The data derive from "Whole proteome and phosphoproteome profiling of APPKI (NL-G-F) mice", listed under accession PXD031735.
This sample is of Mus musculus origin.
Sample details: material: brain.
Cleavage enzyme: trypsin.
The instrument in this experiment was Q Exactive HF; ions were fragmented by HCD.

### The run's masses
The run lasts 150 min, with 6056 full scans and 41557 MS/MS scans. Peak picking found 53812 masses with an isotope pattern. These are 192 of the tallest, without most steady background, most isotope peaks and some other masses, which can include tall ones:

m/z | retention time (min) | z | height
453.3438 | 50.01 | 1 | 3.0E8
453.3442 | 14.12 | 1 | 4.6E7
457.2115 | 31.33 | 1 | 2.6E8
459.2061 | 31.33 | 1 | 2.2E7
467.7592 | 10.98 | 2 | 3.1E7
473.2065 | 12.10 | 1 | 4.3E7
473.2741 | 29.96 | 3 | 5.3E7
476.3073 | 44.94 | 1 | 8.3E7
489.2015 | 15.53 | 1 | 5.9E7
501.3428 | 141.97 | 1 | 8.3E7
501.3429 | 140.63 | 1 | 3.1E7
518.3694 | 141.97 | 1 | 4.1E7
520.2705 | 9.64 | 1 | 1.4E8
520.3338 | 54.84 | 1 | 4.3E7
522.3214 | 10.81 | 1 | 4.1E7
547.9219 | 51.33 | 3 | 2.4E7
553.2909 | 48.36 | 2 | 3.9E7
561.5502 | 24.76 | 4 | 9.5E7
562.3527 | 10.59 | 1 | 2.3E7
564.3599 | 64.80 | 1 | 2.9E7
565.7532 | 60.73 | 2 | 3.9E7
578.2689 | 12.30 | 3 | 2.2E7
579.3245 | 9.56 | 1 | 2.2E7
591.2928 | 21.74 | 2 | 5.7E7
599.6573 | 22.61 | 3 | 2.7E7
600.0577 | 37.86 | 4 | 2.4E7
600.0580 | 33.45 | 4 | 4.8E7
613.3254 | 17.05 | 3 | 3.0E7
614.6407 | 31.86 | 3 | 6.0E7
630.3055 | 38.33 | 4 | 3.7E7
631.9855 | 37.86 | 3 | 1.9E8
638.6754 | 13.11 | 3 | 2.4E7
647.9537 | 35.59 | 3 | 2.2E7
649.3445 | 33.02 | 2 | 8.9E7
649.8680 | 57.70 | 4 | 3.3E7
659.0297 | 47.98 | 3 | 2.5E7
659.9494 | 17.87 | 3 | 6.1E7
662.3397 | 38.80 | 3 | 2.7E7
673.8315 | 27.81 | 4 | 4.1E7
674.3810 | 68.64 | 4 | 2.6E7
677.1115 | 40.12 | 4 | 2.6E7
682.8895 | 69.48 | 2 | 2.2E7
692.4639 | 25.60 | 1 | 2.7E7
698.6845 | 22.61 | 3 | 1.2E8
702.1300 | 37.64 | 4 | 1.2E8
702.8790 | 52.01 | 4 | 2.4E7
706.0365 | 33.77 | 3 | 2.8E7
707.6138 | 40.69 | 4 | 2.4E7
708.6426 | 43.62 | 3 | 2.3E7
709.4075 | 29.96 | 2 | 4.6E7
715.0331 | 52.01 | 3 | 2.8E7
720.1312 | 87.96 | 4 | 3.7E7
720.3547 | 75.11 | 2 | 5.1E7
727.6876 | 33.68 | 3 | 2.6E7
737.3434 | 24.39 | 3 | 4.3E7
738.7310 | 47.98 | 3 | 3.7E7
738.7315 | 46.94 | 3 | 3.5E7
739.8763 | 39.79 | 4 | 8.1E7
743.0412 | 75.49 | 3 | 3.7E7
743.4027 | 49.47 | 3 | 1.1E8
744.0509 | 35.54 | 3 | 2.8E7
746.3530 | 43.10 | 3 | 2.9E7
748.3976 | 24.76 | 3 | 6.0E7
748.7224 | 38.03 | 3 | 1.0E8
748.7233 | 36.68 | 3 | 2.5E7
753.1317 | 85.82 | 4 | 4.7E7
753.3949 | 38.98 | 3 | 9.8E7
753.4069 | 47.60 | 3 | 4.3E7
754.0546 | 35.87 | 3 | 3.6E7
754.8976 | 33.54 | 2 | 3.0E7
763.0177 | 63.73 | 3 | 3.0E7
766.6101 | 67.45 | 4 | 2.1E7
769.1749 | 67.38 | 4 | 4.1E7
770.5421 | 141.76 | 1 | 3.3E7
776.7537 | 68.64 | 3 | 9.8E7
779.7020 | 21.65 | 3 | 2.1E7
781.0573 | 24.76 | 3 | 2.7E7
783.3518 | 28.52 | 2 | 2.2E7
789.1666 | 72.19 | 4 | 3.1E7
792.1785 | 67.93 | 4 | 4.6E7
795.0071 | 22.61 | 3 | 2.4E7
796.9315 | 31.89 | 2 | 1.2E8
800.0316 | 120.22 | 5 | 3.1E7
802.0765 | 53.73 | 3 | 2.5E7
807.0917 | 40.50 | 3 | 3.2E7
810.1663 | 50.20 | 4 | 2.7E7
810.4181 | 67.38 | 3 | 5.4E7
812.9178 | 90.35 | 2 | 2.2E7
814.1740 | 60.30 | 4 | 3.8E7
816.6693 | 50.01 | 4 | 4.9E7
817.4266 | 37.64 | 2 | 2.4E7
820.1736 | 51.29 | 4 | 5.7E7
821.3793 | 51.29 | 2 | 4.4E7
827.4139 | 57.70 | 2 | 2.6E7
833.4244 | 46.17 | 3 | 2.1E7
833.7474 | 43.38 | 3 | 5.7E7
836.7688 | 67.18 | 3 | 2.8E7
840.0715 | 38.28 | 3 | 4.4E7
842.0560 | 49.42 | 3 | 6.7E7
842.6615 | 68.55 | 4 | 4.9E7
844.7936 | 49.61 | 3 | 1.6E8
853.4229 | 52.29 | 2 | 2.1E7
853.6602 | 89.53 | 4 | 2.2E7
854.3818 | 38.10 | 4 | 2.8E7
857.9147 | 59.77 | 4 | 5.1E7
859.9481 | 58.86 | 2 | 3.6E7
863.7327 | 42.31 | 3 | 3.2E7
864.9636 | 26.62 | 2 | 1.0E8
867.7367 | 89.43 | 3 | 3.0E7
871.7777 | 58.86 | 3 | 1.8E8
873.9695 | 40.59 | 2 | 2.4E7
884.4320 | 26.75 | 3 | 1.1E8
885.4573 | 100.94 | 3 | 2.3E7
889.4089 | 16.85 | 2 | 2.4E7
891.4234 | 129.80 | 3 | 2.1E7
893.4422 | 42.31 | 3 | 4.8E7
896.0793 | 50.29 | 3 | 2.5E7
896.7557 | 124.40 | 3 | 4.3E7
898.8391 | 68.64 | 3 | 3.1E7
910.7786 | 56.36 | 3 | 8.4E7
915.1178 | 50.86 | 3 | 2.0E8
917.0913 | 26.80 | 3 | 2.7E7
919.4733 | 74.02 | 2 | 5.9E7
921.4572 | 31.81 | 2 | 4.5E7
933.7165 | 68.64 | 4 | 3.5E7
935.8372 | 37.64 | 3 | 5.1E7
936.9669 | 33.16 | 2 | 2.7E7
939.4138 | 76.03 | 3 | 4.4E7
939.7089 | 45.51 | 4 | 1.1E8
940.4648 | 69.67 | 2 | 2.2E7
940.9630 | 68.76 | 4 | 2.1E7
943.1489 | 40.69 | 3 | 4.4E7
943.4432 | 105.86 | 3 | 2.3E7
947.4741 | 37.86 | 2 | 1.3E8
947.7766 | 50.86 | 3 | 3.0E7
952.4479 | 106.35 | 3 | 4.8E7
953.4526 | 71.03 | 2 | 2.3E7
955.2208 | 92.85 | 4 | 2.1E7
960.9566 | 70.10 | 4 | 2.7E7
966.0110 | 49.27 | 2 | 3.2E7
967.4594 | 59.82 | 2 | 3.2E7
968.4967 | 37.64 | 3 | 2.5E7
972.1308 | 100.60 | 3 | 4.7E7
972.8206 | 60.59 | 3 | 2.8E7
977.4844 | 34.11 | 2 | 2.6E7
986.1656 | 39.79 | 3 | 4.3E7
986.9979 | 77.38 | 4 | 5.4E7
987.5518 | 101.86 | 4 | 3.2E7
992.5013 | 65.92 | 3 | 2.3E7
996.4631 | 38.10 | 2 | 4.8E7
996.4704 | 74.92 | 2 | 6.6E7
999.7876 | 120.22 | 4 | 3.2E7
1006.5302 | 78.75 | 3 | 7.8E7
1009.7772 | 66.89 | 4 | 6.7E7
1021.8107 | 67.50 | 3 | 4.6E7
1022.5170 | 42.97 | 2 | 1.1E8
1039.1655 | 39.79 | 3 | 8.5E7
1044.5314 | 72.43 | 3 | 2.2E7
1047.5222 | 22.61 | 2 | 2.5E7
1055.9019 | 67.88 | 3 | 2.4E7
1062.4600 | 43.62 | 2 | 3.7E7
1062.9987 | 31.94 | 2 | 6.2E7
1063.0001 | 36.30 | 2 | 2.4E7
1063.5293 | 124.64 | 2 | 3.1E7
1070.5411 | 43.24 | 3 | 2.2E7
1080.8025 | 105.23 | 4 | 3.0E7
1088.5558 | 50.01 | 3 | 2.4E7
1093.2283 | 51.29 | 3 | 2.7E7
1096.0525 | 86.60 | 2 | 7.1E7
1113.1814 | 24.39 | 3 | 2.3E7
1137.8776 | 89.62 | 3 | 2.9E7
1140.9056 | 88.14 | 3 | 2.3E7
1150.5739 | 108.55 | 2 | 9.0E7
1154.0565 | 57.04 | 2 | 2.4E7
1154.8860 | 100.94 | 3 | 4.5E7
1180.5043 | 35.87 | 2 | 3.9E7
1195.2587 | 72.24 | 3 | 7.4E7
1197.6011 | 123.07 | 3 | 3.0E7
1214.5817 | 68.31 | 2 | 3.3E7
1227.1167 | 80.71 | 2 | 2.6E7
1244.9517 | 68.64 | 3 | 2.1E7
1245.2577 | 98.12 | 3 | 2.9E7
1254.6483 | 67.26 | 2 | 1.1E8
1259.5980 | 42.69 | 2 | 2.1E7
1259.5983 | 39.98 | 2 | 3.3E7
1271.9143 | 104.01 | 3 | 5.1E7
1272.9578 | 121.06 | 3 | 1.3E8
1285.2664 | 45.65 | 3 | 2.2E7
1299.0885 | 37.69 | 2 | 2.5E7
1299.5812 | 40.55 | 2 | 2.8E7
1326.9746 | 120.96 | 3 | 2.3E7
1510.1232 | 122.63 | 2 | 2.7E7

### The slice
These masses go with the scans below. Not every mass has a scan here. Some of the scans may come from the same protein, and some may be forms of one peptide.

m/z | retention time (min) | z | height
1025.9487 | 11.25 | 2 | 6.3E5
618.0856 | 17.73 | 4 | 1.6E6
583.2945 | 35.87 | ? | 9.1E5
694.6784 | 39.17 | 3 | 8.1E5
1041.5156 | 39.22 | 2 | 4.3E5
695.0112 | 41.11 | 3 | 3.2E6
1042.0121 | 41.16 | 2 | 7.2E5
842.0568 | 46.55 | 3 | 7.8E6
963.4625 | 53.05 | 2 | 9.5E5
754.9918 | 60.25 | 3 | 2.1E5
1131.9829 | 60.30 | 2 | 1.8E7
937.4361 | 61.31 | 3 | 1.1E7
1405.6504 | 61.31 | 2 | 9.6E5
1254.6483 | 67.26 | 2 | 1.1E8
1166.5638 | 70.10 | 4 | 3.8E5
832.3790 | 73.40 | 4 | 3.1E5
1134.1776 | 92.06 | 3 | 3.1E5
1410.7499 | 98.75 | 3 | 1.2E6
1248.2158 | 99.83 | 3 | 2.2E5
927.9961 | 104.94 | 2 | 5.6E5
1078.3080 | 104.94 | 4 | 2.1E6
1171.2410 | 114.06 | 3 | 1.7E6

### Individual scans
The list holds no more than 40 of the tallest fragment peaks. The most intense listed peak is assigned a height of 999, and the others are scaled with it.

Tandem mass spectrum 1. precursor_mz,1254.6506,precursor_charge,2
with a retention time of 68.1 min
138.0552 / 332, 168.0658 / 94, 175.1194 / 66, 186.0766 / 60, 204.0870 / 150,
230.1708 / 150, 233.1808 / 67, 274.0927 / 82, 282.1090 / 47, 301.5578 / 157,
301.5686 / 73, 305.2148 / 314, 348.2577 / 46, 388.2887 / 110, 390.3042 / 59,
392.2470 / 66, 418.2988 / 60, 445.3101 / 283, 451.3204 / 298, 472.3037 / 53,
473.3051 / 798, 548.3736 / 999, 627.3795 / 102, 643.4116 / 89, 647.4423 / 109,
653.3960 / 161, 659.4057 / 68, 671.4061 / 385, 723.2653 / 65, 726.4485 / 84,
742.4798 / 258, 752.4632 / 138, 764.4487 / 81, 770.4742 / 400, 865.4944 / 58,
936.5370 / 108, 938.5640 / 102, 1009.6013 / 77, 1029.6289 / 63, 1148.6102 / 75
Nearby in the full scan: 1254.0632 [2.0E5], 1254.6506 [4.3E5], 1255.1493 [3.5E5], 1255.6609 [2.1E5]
Marked peaks: 451.32 y1 +K[+304.2071] | 548.37 y2 +P | 764.45 y4 +SE | 865.49 y5 +T | 936.54 y6 +A | 1148.61 y8 +PD | 473.31 b2 +[+304.2071]-PA | 671.41 b4 +PT | 770.47 b5 +V | 938.56 b7 +PA | 1009.60 b8 +A | 659.41 y3-H2O | 653.40 b4-H2O | 752.46 b5-H2O | 445.31 a2 | 643.41 a4 | 742.48 a5 | 305.21 intact tag
Putative peptide: [+304.2071]-PAPTVPAAPSS[+79.9663]PDATSEPK[+304.2071] (prob. 0.65); else [+304.2071]-PAPTVPAAPS[+79.9663]SPDATSEPK[+304.2071] (prob. 0.30)
Localization is not certain.

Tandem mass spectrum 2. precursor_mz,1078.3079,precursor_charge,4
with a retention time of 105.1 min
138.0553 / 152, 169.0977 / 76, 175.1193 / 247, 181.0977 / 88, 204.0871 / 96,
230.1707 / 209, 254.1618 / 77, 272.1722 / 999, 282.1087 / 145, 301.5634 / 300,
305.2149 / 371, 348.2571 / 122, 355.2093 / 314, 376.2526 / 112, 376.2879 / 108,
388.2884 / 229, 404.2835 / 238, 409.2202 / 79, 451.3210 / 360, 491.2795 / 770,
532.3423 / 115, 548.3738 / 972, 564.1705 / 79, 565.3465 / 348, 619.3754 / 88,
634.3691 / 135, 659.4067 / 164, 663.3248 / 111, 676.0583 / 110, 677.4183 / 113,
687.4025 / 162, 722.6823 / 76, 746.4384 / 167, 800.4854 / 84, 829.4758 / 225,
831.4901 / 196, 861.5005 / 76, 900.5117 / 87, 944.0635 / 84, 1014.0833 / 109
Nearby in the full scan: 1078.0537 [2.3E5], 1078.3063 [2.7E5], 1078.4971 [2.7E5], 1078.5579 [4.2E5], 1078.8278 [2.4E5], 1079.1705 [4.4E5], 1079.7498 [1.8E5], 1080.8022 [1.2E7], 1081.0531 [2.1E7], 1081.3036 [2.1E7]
Marked peaks: 451.32 y1 +K[+304.2071] | 548.37 y2 +P | 677.42 y3 +E | 376.25 b1 +[+304.2071]-A | 491.28 b2 +D | 687.40 b4 +PV | 800.49 b5 +L | 659.41 y3-H2O | 746.44 y4-H3PO4 | 348.26 a1 | 564.17 internal PSS[+79.9663]PD | 305.21 intact tag
Putative peptide: [+304.2071]-ADPVLLNNHSNLK[+304.2071]PAPTVPAAPSS[+79.9663]PDATS[+79.9663]EPK[+304.2071] with an M+2 precursor (prob. 0.35); else [+304.2071]-ADPVLLNNHS[+79.9663]NLK[+304.2071]PAPTVPAAPSSPDATS[+79.9663]EPK[+304.2071] with an M+2 precursor (prob. 0.20); else [+304.2071]-ADPVLLNNHSNLK[+304.2071]PAPTVPAAPS[+79.9663]SPDATS[+79.9663]EPK[+304.2071] with an M+2 precursor (prob. 0.10); else [+304.2071]-ADPVLLNNHSNLK[+304.2071]PAPT[+79.9663]VPAAPSSPDATS[+79.9663]EPK[+304.2071] with an M+2 precursor (prob. 0.10)
Localization is not certain.

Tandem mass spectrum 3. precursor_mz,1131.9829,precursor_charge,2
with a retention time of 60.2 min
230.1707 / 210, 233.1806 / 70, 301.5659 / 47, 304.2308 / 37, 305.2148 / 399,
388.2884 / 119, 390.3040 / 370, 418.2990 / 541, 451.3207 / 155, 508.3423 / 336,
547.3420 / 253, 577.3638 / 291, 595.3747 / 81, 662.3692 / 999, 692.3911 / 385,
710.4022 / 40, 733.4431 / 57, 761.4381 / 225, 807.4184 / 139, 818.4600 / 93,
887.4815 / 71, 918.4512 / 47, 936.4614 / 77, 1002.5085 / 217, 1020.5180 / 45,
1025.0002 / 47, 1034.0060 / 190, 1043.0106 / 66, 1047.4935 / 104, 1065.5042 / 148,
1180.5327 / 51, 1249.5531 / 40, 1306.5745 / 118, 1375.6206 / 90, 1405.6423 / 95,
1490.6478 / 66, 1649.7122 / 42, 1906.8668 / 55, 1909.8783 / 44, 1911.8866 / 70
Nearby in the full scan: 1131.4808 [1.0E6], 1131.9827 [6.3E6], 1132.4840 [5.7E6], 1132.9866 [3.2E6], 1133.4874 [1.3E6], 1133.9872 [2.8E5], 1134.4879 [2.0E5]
Marked peaks: 451.32 y1 +K[+304.2071] | 508.34 y2 +G | 418.30 b1 +[+304.2071]-I | 547.34 b2 +E | 662.37 b3 +D | 761.44 b4 +V | 818.46 b5 +G | 577.36 y3-H3PO4 | 692.39 y4-H3PO4 | 807.42 y5-H3PO4 | 936.46 y6-H3PO4 | 1065.50 y7-H3PO4 | 1180.53 y8-H3PO4 | 887.48 b6-H3PO4 | 1002.51 b7-H3PO4 | 1375.62 b10-H3PO4 | 1490.65 b11-H3PO4 | 390.30 a1 | 733.44 a4 | 305.21 intact tag
Putative peptide: [+304.2071]-IEDVGS[+79.9663]DEEDDS[+79.9663]GK[+304.2071] (prob. 0.99)

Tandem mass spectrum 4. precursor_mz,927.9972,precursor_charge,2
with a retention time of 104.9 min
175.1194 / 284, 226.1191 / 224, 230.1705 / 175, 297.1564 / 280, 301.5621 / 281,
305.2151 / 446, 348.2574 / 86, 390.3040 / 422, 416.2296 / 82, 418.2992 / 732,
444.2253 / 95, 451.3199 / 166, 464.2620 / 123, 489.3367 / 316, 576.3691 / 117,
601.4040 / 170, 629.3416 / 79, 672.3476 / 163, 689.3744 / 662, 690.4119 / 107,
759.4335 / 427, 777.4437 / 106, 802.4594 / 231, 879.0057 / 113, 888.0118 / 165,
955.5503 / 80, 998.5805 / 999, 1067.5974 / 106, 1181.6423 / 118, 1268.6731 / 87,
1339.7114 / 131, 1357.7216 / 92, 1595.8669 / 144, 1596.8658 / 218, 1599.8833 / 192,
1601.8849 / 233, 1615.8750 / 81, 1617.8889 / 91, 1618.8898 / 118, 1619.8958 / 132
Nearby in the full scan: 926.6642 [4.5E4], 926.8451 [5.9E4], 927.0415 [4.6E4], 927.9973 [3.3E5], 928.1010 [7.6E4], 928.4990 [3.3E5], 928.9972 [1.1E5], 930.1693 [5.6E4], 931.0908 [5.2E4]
Marked peaks: 175.12 y1 +R | 464.26 y4 +AFA | 689.37 y6 +PQ | 802.46 y7 +L | 998.58 y9 +PV | 418.30 b1 +[+304.2071]-L | 489.34 b2 +A | 576.37 b3 +S | 690.41 b4 +N | 672.35 y6-NH3 | 1067.60 y10-H3PO4 | 1181.64 y11-H3PO4 | 1268.67 y12-H3PO4 | 1339.71 y13-H3PO4 | 759.43 b5-H3PO4 | 955.55 b7-H3PO4 | 390.30 a1 | 879.01 parent-H3PO4++ | 226.12 internal PQ | 297.16 internal PQA | 444.23 internal PQAF | 305.22 intact tag
Putative peptide: [+304.2071]-LASNS[+79.9663]PVLPQAFAR (prob. 0.99)

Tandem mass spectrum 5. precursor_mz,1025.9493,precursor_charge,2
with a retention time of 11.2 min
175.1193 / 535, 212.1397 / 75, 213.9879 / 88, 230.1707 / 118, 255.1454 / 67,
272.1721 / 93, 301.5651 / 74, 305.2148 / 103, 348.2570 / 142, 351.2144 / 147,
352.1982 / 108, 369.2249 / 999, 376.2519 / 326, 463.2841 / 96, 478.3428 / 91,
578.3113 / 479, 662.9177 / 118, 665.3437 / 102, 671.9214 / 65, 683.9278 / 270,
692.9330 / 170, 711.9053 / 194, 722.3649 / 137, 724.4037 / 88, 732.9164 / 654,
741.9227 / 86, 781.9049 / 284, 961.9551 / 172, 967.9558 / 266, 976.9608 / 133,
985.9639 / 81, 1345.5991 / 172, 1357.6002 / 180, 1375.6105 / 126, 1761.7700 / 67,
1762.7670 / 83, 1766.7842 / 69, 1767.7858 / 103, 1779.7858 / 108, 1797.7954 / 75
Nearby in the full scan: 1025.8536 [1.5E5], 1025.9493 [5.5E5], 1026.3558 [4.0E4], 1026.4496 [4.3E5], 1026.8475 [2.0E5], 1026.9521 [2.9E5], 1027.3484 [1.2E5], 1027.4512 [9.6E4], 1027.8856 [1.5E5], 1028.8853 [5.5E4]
Marked peaks: 175.12 y1 +R | 272.17 y2 +P | 369.22 y3 +P | 376.25 b1 +[+304.2071]-A | 463.28 b2 +S | 578.31 b3 +D | 665.34 b4 +S | 722.36 b5 +G | 255.15 y2-NH3 | 351.21 y3-H2O | 352.20 y3-NH3 | 1375.61 y15-H3PO4 | 348.26 a1 | 976.96 parent-H3PO4++ | 305.21 intact tag
Putative peptide: [+304.2071]-ASDSGPSSSSSSSSS[+79.9663]PPR (prob. 0.50); else [+304.2071]-ASDSGPSS[+79.9663]SSSSSSSPPR (prob. 0.05); else [+304.2071]-ASDSGPS[+79.9663]SSSSSSSSPPR (prob. 0.05); else [+304.2071]-ASDSGPSSS[+79.9663]SSSSSSPPR (prob. 0.05)
Localization is not certain.

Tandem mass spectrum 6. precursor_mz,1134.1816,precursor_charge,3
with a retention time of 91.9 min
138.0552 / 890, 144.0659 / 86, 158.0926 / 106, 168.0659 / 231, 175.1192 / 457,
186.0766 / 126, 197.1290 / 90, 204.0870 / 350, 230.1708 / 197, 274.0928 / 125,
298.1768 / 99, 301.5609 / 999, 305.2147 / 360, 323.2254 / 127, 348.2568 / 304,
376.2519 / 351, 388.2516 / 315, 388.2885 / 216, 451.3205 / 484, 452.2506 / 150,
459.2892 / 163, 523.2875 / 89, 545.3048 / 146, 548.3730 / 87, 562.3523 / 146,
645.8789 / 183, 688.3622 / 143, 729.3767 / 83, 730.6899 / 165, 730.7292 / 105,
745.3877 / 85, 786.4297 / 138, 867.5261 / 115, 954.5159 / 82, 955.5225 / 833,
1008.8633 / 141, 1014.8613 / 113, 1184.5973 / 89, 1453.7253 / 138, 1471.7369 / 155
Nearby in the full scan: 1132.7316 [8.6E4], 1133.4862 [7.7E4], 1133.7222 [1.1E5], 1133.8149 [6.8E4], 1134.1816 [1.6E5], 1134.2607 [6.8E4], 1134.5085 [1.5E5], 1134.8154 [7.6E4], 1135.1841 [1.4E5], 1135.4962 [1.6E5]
Marked peaks: 175.12 y1 +R | 545.30 y4 +QIE | 745.39 y6 +AE | 955.52 y8 +PI | 452.25 b1 +[+304.2071]-M[+15.9949] | 523.29 b2 +A | 158.09 y1-NH3 | 1471.74 y14-H3PO4 | 459.29 b2-CH4SO | 305.21 intact tag
Putative peptide: [+304.2071]-M[+15.9949]APT[+79.9663]PIPTRS[+79.9663]PSDSSTAST[+79.9663]PIAEQIER (prob. 0.35); else [+304.2071]-M[+15.9949]APT[+79.9663]PIPTRSPS[+79.9663]DSSTAST[+79.9663]PIAEQIER (prob. 0.10); else [+304.2071]-M[+15.9949]APT[+79.9663]PIPTRS[+79.9663]PSDSSTAS[+79.9663]TPIAEQIER (prob. 0.05); else [+304.2071]-M[+15.9949]APT[+79.9663]PIPT[+79.9663]RSPSDSSTAST[+79.9663]PIAEQIER (prob. 0.05)
Localization is not certain.

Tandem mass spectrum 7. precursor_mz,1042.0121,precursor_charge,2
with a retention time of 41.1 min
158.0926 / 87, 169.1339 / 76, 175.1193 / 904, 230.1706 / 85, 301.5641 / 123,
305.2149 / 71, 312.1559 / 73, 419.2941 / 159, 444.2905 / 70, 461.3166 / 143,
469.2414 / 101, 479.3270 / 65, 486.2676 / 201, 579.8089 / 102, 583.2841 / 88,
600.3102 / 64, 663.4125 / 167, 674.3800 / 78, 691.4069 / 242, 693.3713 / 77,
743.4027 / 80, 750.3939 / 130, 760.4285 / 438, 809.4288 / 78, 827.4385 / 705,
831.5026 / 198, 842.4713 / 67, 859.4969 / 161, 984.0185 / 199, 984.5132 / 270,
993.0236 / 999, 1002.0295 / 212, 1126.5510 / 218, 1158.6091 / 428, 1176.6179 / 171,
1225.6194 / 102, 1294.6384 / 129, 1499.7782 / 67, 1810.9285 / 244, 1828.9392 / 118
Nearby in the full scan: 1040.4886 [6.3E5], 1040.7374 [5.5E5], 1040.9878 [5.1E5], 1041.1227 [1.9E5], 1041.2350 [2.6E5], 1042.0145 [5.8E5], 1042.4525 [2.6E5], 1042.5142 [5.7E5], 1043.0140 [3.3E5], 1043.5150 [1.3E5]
Marked peaks: 175.12 y1 +R | 486.27 y4 +PVD | 600.31 y5 +N | 827.44 y7 +IN | 1126.55 y10 +PSD | 1225.62 y11 +V | 461.32 b1 +[+304.2071]-R | 691.41 b3 +TE | 158.09 y1-NH3 | 469.24 y4-NH3 | 583.28 y5-NH3 | 809.43 y7-H2O | 1294.64 y12-H3PO4 | 674.38 b3-NH3 | 760.43 b4-H3PO4 | 859.50 b5-H3PO4 | 1158.61 b8-H3PO4 | 579.81 b8-H3PO4++ | 693.37 b10-H3PO4++ | 1499.78 b11-H3PO4 | 750.39 b11-H3PO4++ | 1810.93 b14-H3PO4 | 663.41 a3 | 993.02 parent-H3PO4++ | 312.16 internal PVD | 305.21 intact tag
Putative peptide: [+304.2071]-RTES[+79.9663]VPSDINNPVDR (prob. 0.99)

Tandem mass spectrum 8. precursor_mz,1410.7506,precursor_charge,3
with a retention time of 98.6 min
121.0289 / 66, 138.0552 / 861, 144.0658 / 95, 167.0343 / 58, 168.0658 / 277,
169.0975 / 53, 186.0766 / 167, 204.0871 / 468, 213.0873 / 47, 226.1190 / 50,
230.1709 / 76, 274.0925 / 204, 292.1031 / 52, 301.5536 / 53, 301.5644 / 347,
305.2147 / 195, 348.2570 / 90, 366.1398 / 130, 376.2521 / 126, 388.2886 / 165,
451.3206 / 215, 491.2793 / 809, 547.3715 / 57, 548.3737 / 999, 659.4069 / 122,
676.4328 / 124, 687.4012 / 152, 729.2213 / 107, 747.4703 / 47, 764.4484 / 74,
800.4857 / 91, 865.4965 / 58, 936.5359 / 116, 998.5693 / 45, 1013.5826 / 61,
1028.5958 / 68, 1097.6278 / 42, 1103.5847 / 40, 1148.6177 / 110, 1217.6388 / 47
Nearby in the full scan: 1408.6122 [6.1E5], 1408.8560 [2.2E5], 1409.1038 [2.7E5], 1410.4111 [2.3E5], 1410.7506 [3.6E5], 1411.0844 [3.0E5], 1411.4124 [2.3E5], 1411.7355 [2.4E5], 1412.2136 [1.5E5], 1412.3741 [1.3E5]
Marked peaks: 451.32 y1 +K[+304.2071] | 548.37 y2 +P | 764.45 y4 +SE | 865.50 y5 +T | 936.54 y6 +A | 1148.62 y8 +PD | 376.25 b1 +[+304.2071]-A | 491.28 b2 +D | 687.40 b4 +PV | 800.49 b5 +L | 1028.60 b7 +LN[+0.9840] | 659.41 y3-H2O | 1217.64 y9-H2O | 348.26 a1 | 169.10 internal PA | 213.09 internal DP | 305.21 intact tag
Putative peptide: [+304.2071]-ADPVLLN[+0.9840]NHS[+79.9663]NLK[+304.2071]PAPTVPAAPSSPDATSEPK[+304.2071] with an M+1 precursor (prob. 0.75); else [+304.2071]-ADPVLLNNHSNLK[+304.2071]PAPTVPAAPSS[+79.9663]PDATSEPK[+304.2071] with an M+2 precursor (prob. 0.05)

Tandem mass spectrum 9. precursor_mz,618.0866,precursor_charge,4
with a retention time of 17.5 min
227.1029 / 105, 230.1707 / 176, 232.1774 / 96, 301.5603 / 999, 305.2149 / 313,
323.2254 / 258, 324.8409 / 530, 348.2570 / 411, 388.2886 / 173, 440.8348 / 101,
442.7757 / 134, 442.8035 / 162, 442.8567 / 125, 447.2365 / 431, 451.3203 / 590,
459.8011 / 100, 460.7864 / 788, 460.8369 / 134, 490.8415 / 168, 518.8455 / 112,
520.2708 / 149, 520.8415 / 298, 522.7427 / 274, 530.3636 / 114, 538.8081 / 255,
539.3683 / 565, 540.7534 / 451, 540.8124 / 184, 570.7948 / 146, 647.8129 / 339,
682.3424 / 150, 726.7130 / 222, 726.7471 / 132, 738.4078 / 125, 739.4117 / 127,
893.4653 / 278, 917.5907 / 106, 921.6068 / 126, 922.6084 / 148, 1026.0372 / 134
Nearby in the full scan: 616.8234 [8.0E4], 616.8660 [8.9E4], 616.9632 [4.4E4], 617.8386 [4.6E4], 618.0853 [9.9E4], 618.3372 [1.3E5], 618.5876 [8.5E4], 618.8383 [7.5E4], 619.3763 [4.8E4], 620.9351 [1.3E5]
Marked peaks: 451.32 y1 +K[+304.2071] | 490.84 y3++ +PK[+304.2071] | 539.37 y4++ +P | 738.41 y8++ | 893.47 b5 | 447.24 b5++ | 647.81 b10-H3PO4++ | 305.21 intact tag
Putative peptide: [+304.2071]-RTSEDTSSGS[+79.9663]PPK[+304.2071]K[+304.2071] (prob. 0.50); else [+304.2071]-RTSEDTSS[+79.9663]GSPPK[+304.2071]K[+304.2071] (prob. 0.20); else [+304.2071]-RTSEDTS[+79.9663]SGSPPK[+304.2071]K[+304.2071] (prob. 0.15); else [+304.2071]-RTSEDT[+79.9663]SSGSPPK[+304.2071]K[+304.2071] (prob. 0.05)
Localization is not certain.

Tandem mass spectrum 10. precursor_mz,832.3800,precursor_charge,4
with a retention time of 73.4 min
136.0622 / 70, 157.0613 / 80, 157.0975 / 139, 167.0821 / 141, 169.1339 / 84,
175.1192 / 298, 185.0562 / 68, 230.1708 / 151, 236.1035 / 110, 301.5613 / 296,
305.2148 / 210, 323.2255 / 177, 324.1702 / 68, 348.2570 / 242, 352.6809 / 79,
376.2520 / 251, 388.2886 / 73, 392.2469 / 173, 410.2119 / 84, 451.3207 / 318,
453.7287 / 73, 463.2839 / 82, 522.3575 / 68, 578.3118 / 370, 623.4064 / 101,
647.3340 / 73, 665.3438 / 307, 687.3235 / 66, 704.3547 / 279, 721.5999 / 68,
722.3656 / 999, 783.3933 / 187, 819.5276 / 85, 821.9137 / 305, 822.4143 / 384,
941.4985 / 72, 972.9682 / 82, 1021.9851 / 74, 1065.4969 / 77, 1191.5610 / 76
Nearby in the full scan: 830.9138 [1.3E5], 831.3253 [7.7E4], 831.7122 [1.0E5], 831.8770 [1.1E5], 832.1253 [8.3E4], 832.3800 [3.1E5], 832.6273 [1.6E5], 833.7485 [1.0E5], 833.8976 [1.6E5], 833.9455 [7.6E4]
Marked peaks: 175.12 y1 +R | 687.32 y5 | 1191.56 y9 | 821.91 y13++ | 376.25 b1 +[+304.2071]-A | 463.28 b2 +S | 578.31 b3 +D | 665.34 b4 +S | 722.37 b5 +G | 647.33 b4-H2O | 704.35 b5-H2O | 348.26 a1 | 305.21 intact tag | 822.41 y13++ M+1
Putative peptide: [+304.2071]-ASDSGPSSSSSSSSS[+79.9663]PPRTPFPYITC[+58.0055]HR with an M+2 precursor (prob. 0.35); else [+304.2071]-ASDSGPSS[+79.9663]SSSSSSSPPRTPFPYITC[+58.0055]HR with an M+2 precursor (prob. 0.10); else [+304.2071]-ASDSGPSSS[+79.9663]SSSSSSPPRTPFPYITC[+58.0055]HR with an M+2 precursor (prob. 0.10); else [+304.2071]-ASDSGPSSSS[+79.9663]SSSSSPPRTPFPYITC[+58.0055]HR with an M+2 precursor (prob. 0.05)
Localization is not certain.

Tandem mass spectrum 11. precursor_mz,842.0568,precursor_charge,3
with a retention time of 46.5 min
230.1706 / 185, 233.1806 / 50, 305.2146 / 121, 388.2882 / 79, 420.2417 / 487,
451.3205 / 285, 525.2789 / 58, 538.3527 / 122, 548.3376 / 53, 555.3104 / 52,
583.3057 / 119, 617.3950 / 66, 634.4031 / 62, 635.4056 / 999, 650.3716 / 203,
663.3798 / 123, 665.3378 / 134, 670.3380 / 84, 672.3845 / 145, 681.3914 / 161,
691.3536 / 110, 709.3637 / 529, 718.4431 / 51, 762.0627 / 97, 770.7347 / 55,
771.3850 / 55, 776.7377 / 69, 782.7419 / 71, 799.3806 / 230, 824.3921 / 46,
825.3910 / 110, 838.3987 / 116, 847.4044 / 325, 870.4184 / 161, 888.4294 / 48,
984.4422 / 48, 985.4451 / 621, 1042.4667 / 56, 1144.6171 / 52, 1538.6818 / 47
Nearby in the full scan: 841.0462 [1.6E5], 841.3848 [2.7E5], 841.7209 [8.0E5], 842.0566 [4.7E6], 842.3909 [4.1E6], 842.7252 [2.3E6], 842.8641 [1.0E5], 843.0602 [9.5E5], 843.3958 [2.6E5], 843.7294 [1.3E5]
Marked peaks: 451.32 y1 +K[+304.2071] | 538.35 y2 +S | 635.41 y3 +P | 420.24 b1 +[+304.2071]-D | 583.31 b2 +Y | 670.34 b3 +S | 799.38 b4 +E | 870.42 b5 +A | 985.45 b6 +D | 1042.47 b7 +G | 617.40 y3-H2O | 718.44 y4-H3PO4 | 555.31 a2 | 771.39 a4 | 305.21 intact tag
Putative peptide: [+304.2071]-DYSEADGLS[+79.9663]ERTT[+79.9663]PSK[+304.2071] (prob. 0.60); else [+304.2071]-DYSEADGLSERT[+79.9663]T[+79.9663]PSK[+304.2071] (prob. 0.30); else [+304.2071]-DYSEADGLS[+79.9663]ERT[+79.9663]TPSK[+304.2071] (prob. 0.05)
Localization is not certain.

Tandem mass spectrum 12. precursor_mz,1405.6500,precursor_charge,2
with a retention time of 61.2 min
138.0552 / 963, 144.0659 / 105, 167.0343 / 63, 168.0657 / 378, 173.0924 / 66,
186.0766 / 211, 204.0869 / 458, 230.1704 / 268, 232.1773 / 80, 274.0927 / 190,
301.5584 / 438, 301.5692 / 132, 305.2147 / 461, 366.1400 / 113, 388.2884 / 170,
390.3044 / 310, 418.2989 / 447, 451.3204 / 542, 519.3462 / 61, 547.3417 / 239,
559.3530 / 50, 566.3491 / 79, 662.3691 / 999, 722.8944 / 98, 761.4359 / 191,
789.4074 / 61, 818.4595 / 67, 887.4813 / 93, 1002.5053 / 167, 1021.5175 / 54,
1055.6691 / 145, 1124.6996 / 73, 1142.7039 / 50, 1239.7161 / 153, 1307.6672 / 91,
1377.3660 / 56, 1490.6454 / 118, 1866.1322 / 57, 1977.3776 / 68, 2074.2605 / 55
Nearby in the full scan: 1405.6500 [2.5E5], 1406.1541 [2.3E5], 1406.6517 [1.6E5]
Compared with scan 3, the neutral mass is about 547.33 Da heavier. The peaks in common include that scan's b1, b2, b3, b4, b5 and y1. Moved by the same mass: scan 3's y2 to 1055.67 (y4 here).
Marked peaks: 451.32 y1 +K[+304.2071] | 566.35 y2 +D | 1055.67 y4 +GK[+304.2071] | 418.30 b1 +[+304.2071]-I | 547.34 b2 +E | 662.37 b3 +D | 761.44 b4 +V | 818.46 b5 +G | 1124.70 y5-H3PO4 | 1239.72 y6-H3PO4 | 887.48 b6-H3PO4 | 1002.51 b7-H3PO4 | 1490.65 b11-H3PO4 | 390.30 a1 | 519.35 a2 | 305.21 intact tag
Putative peptide: [+304.2071]-IEDVGS[+79.9663]DEEDDS[+79.9663]GK[+304.2071]DK[+304.2071] (prob. 0.99)

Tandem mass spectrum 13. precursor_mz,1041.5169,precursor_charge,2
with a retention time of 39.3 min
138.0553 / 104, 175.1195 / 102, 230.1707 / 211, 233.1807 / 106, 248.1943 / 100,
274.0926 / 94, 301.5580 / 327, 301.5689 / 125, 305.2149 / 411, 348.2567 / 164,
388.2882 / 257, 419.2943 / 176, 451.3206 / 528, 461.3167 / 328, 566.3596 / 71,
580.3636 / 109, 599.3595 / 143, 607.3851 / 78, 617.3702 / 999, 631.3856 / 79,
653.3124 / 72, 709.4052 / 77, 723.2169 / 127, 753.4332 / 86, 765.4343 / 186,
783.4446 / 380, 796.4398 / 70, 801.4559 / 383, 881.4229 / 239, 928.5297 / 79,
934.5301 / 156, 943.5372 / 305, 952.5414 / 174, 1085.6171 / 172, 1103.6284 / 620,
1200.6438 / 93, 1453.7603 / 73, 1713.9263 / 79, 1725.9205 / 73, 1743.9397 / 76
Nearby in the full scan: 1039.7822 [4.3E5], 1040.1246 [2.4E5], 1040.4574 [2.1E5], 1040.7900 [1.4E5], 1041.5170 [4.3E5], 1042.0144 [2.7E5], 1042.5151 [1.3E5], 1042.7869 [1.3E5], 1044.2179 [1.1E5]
Marked peaks: 451.32 y1 +K[+304.2071] | 580.36 y2 +E | 709.41 y3 +E | 796.44 y4 +S | 1103.63 y7 +PPL | 461.32 b1 +[+304.2071]-R | 1085.62 y7-H2O | 617.37 b3-H3PO4 | 881.42 b5-H3PO4 | 653.31 internal PPLSEE | 305.21 intact tag
Putative peptide: [+304.2071]-RSS[+79.9663]PS[+79.9663]PPLSEEK[+304.2071] (prob. 0.85); else [+304.2071]-RS[+79.9663]SPS[+79.9663]PPLSEEK[+304.2071] (prob. 0.15)
Localization is not certain.

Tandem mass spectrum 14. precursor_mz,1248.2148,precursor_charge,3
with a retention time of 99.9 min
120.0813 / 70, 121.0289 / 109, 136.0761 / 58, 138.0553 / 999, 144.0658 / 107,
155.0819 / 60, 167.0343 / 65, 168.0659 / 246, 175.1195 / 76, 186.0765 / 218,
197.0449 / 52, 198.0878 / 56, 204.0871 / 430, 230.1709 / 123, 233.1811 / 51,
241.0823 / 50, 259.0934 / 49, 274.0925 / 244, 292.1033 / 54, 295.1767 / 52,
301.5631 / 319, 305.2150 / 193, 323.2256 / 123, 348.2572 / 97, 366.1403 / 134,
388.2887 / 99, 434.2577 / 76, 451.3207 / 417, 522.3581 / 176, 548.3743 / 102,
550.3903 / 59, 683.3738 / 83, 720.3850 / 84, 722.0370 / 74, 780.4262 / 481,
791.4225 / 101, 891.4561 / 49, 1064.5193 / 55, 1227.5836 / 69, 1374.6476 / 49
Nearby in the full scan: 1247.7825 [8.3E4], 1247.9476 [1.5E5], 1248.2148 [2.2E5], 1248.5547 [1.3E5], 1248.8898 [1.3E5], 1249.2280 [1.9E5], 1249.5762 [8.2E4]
Marked peaks: 451.32 y1 +K[+304.2071] | 522.36 y2 +A | 683.37 y3 +C[+58.0055] | 780.43 y4 +P | 434.26 b1 +[+304.2071]-E | 720.39 b4 +GTQ | 791.42 b5 +A | 1064.52 b8 +SEG | 1227.58 b9 +Y | 1374.65 b10 +F | 891.46 y5-H2O | 120.08 imm F | 136.08 imm Y | 305.22 intact tag
Putative peptide: [+304.2071]-EGTQASEGYFSQSQEEEFAQS[+79.9663]EEPC[+58.0055]AK[+304.2071] (prob. 0.50); else [+304.2071]-EGTQASEGYFSQS[+79.9663]QEEEFAQSEEPC[+58.0055]AK[+304.2071] (prob. 0.20); else [+304.2071]-EGTQASEGYFS[+79.9663]QSQEEEFAQSEEPC[+58.0055]AK[+304.2071] (prob. 0.20)
Localization is not certain.

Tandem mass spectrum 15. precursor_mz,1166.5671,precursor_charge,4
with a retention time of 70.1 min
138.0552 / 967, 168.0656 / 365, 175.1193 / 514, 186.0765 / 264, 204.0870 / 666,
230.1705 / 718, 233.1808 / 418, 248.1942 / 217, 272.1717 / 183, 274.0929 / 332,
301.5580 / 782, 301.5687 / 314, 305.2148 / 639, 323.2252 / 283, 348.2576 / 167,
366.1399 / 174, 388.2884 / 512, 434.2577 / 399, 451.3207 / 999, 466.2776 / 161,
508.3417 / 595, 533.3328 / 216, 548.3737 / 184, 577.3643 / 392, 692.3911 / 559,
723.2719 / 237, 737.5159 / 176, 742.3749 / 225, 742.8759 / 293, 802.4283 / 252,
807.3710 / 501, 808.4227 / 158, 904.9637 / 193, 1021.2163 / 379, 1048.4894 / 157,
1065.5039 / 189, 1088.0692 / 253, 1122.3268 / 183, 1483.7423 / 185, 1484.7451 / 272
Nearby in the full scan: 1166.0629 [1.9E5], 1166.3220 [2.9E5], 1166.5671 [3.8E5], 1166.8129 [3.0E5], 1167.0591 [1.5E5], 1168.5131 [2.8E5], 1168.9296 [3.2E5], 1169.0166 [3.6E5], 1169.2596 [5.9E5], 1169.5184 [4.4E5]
Marked peaks: 451.32 y1 +K[+304.2071] | 508.34 y2 +G | 434.26 b1 +[+304.2071]-E | 807.37 b4 +EED | 1483.74 b7 +K[+304.2071]ED | 742.37 b7++ | 577.36 y3-H3PO4 | 692.39 y4-H3PO4 | 1065.50 y7-H3PO4 | 305.21 intact tag | 742.88 b7++ M+1 | 1484.75 b7 M+1
Putative peptide: [+304.2071]-EEEDK[+304.2071]EDEEK[+304.2071]PK[+304.2071]IEDVGS[+79.9663]DEEDDS[+79.9663]GK[+304.2071] with an M+2 precursor (prob. 0.90)

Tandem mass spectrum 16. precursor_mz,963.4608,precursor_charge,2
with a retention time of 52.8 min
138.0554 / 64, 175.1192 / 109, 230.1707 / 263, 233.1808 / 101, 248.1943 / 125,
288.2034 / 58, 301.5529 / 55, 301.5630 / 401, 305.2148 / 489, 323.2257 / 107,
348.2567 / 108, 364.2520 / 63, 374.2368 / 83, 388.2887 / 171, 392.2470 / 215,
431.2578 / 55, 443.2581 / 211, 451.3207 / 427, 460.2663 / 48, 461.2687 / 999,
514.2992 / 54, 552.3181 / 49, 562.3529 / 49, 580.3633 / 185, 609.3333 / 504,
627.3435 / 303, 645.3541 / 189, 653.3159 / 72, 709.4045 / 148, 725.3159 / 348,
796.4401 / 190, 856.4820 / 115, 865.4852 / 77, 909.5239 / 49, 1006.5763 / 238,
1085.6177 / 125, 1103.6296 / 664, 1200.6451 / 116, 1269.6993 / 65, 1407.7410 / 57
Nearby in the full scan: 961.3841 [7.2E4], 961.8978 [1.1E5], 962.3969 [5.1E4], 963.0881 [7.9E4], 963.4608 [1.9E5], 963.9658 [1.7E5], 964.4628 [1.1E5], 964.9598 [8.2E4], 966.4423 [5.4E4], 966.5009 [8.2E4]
Compared with scan 13, this peptide measures about 156.11 Da lighter. Shared peaks include scan 13's y1, y2, y3, y4 and y7.
Marked peaks: 451.32 y1 +K[+304.2071] | 580.36 y2 +E | 709.40 y3 +E | 796.44 y4 +S | 909.52 y5 +L | 1006.58 y6 +P | 1103.63 y7 +P | 552.32 y7++ | 392.25 b1 +[+304.2071]-S | 562.35 y2-H2O | 1085.62 y7-H2O | 1269.70 y9-H3PO4 | 461.27 b2-H3PO4 | 725.32 b4-H3PO4 | 364.25 a1 | 653.32 internal PPLSEE | 305.21 intact tag
Putative peptide: [+304.2071]-SS[+79.9663]PS[+79.9663]PPLSEEK[+304.2071] (prob. 0.98)

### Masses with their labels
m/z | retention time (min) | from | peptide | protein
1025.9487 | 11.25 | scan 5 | [+304.2071]-ASDSGPSSSSSSSSS[+79.9663]PPR (uncertain) | Dbn1, if the peptide is right
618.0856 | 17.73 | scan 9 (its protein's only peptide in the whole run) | [+304.2071]-RTSEDTSSGS[+79.9663]PPK[+304.2071]K[+304.2071] (site uncertain) | Api5 (rests on one peptide)
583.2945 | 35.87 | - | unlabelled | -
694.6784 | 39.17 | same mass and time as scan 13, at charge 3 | [+304.2071]-RSS[+79.9663]PS[+79.9663]PPLSEEK[+304.2071] (site uncertain) | Snx11
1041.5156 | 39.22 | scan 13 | [+304.2071]-RSS[+79.9663]PS[+79.9663]PPLSEEK[+304.2071] (site uncertain) | Snx11
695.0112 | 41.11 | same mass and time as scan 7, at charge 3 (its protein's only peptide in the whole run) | [+304.2071]-RTES[+79.9663]VPSDINNPVDR | Ksr1 (rests on one peptide)
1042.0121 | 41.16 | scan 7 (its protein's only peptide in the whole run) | [+304.2071]-RTES[+79.9663]VPSDINNPVDR | Ksr1 (rests on one peptide)
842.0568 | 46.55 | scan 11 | [+304.2071]-DYSEADGLS[+79.9663]ERTT[+79.9663]PSK[+304.2071] (site uncertain) | Epb41l1
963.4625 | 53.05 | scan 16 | [+304.2071]-SS[+79.9663]PS[+79.9663]PPLSEEK[+304.2071] | Snx11
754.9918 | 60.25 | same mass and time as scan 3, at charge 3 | [+304.2071]-IEDVGS[+79.9663]DEEDDS[+79.9663]GK[+304.2071] | Hsp90ab1
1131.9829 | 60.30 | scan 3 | [+304.2071]-IEDVGS[+79.9663]DEEDDS[+79.9663]GK[+304.2071] | Hsp90ab1
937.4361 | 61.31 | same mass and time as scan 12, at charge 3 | [+304.2071]-IEDVGS[+79.9663]DEEDDS[+79.9663]GK[+304.2071]DK[+304.2071] | Hsp90ab1
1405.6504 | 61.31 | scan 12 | [+304.2071]-IEDVGS[+79.9663]DEEDDS[+79.9663]GK[+304.2071]DK[+304.2071] | Hsp90ab1
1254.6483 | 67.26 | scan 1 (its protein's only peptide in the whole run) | [+304.2071]-PAPTVPAAPSS[+79.9663]PDATSEPK[+304.2071] (site uncertain) | Cend1 (rests on one peptide)
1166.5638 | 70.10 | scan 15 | [+304.2071]-EEEDK[+304.2071]EDEEK[+304.2071]PK[+304.2071]IEDVGS[+79.9663]DEEDDS[+79.9663]GK[+304.2071] with an M+2 precursor | Hsp90ab1
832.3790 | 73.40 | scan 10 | [+304.2071]-ASDSGPSSSSSSSSS[+79.9663]PPRTPFPYITC[+58.0055]HR with an M+2 precursor (only a guess) | Dbn1, if the peptide is right
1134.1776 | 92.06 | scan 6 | [+304.2071]-M[+15.9949]APT[+79.9663]PIPTRS[+79.9663]PSDSSTAST[+79.9663]PIAEQIER (only a guess) | Dbn1, if the peptide is right
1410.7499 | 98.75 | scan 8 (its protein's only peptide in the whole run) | [+304.2071]-ADPVLLN[+0.9840]NHS[+79.9663]NLK[+304.2071]PAPTVPAAPSSPDATSEPK[+304.2071] with an M+1 precursor (modification uncertain) | Cend1 (rests on one peptide)
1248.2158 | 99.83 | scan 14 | [+304.2071]-EGTQASEGYFSQSQEEEFAQS[+79.9663]EEPC[+58.0055]AK[+304.2071] (site uncertain) | Dbn1
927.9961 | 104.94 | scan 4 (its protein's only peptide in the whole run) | [+304.2071]-LASNS[+79.9663]PVLPQAFAR | Psmd9 (rests on one peptide)
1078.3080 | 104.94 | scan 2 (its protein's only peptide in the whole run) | [+304.2071]-ADPVLLNNHSNLK[+304.2071]PAPTVPAAPSS[+79.9663]PDATS[+79.9663]EPK[+304.2071] with an M+2 precursor (only a guess) | Cend1, if the peptide is right (rests on one peptide)
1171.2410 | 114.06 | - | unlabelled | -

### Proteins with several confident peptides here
- Scans 1 and 8: 2 peptides of Cell cycle exit and neuronal differentiation protein 1 (Cend1, Q9JKC6). These scans cover residues 67-98 of its 149 residues. Scan 2 may belong here too.
- Scans 3, 12 and 15: 3 peptides of Heat shock protein HSP 90-beta (Hsp90ab1, P11499). These scans cover residues 238-265 of its 724 residues.
- Scans 13 and 16: 2 peptides of Sorting nexin-11 (Snx11, Q91WL6). These scans cover residues 190-201 of its 271 residues.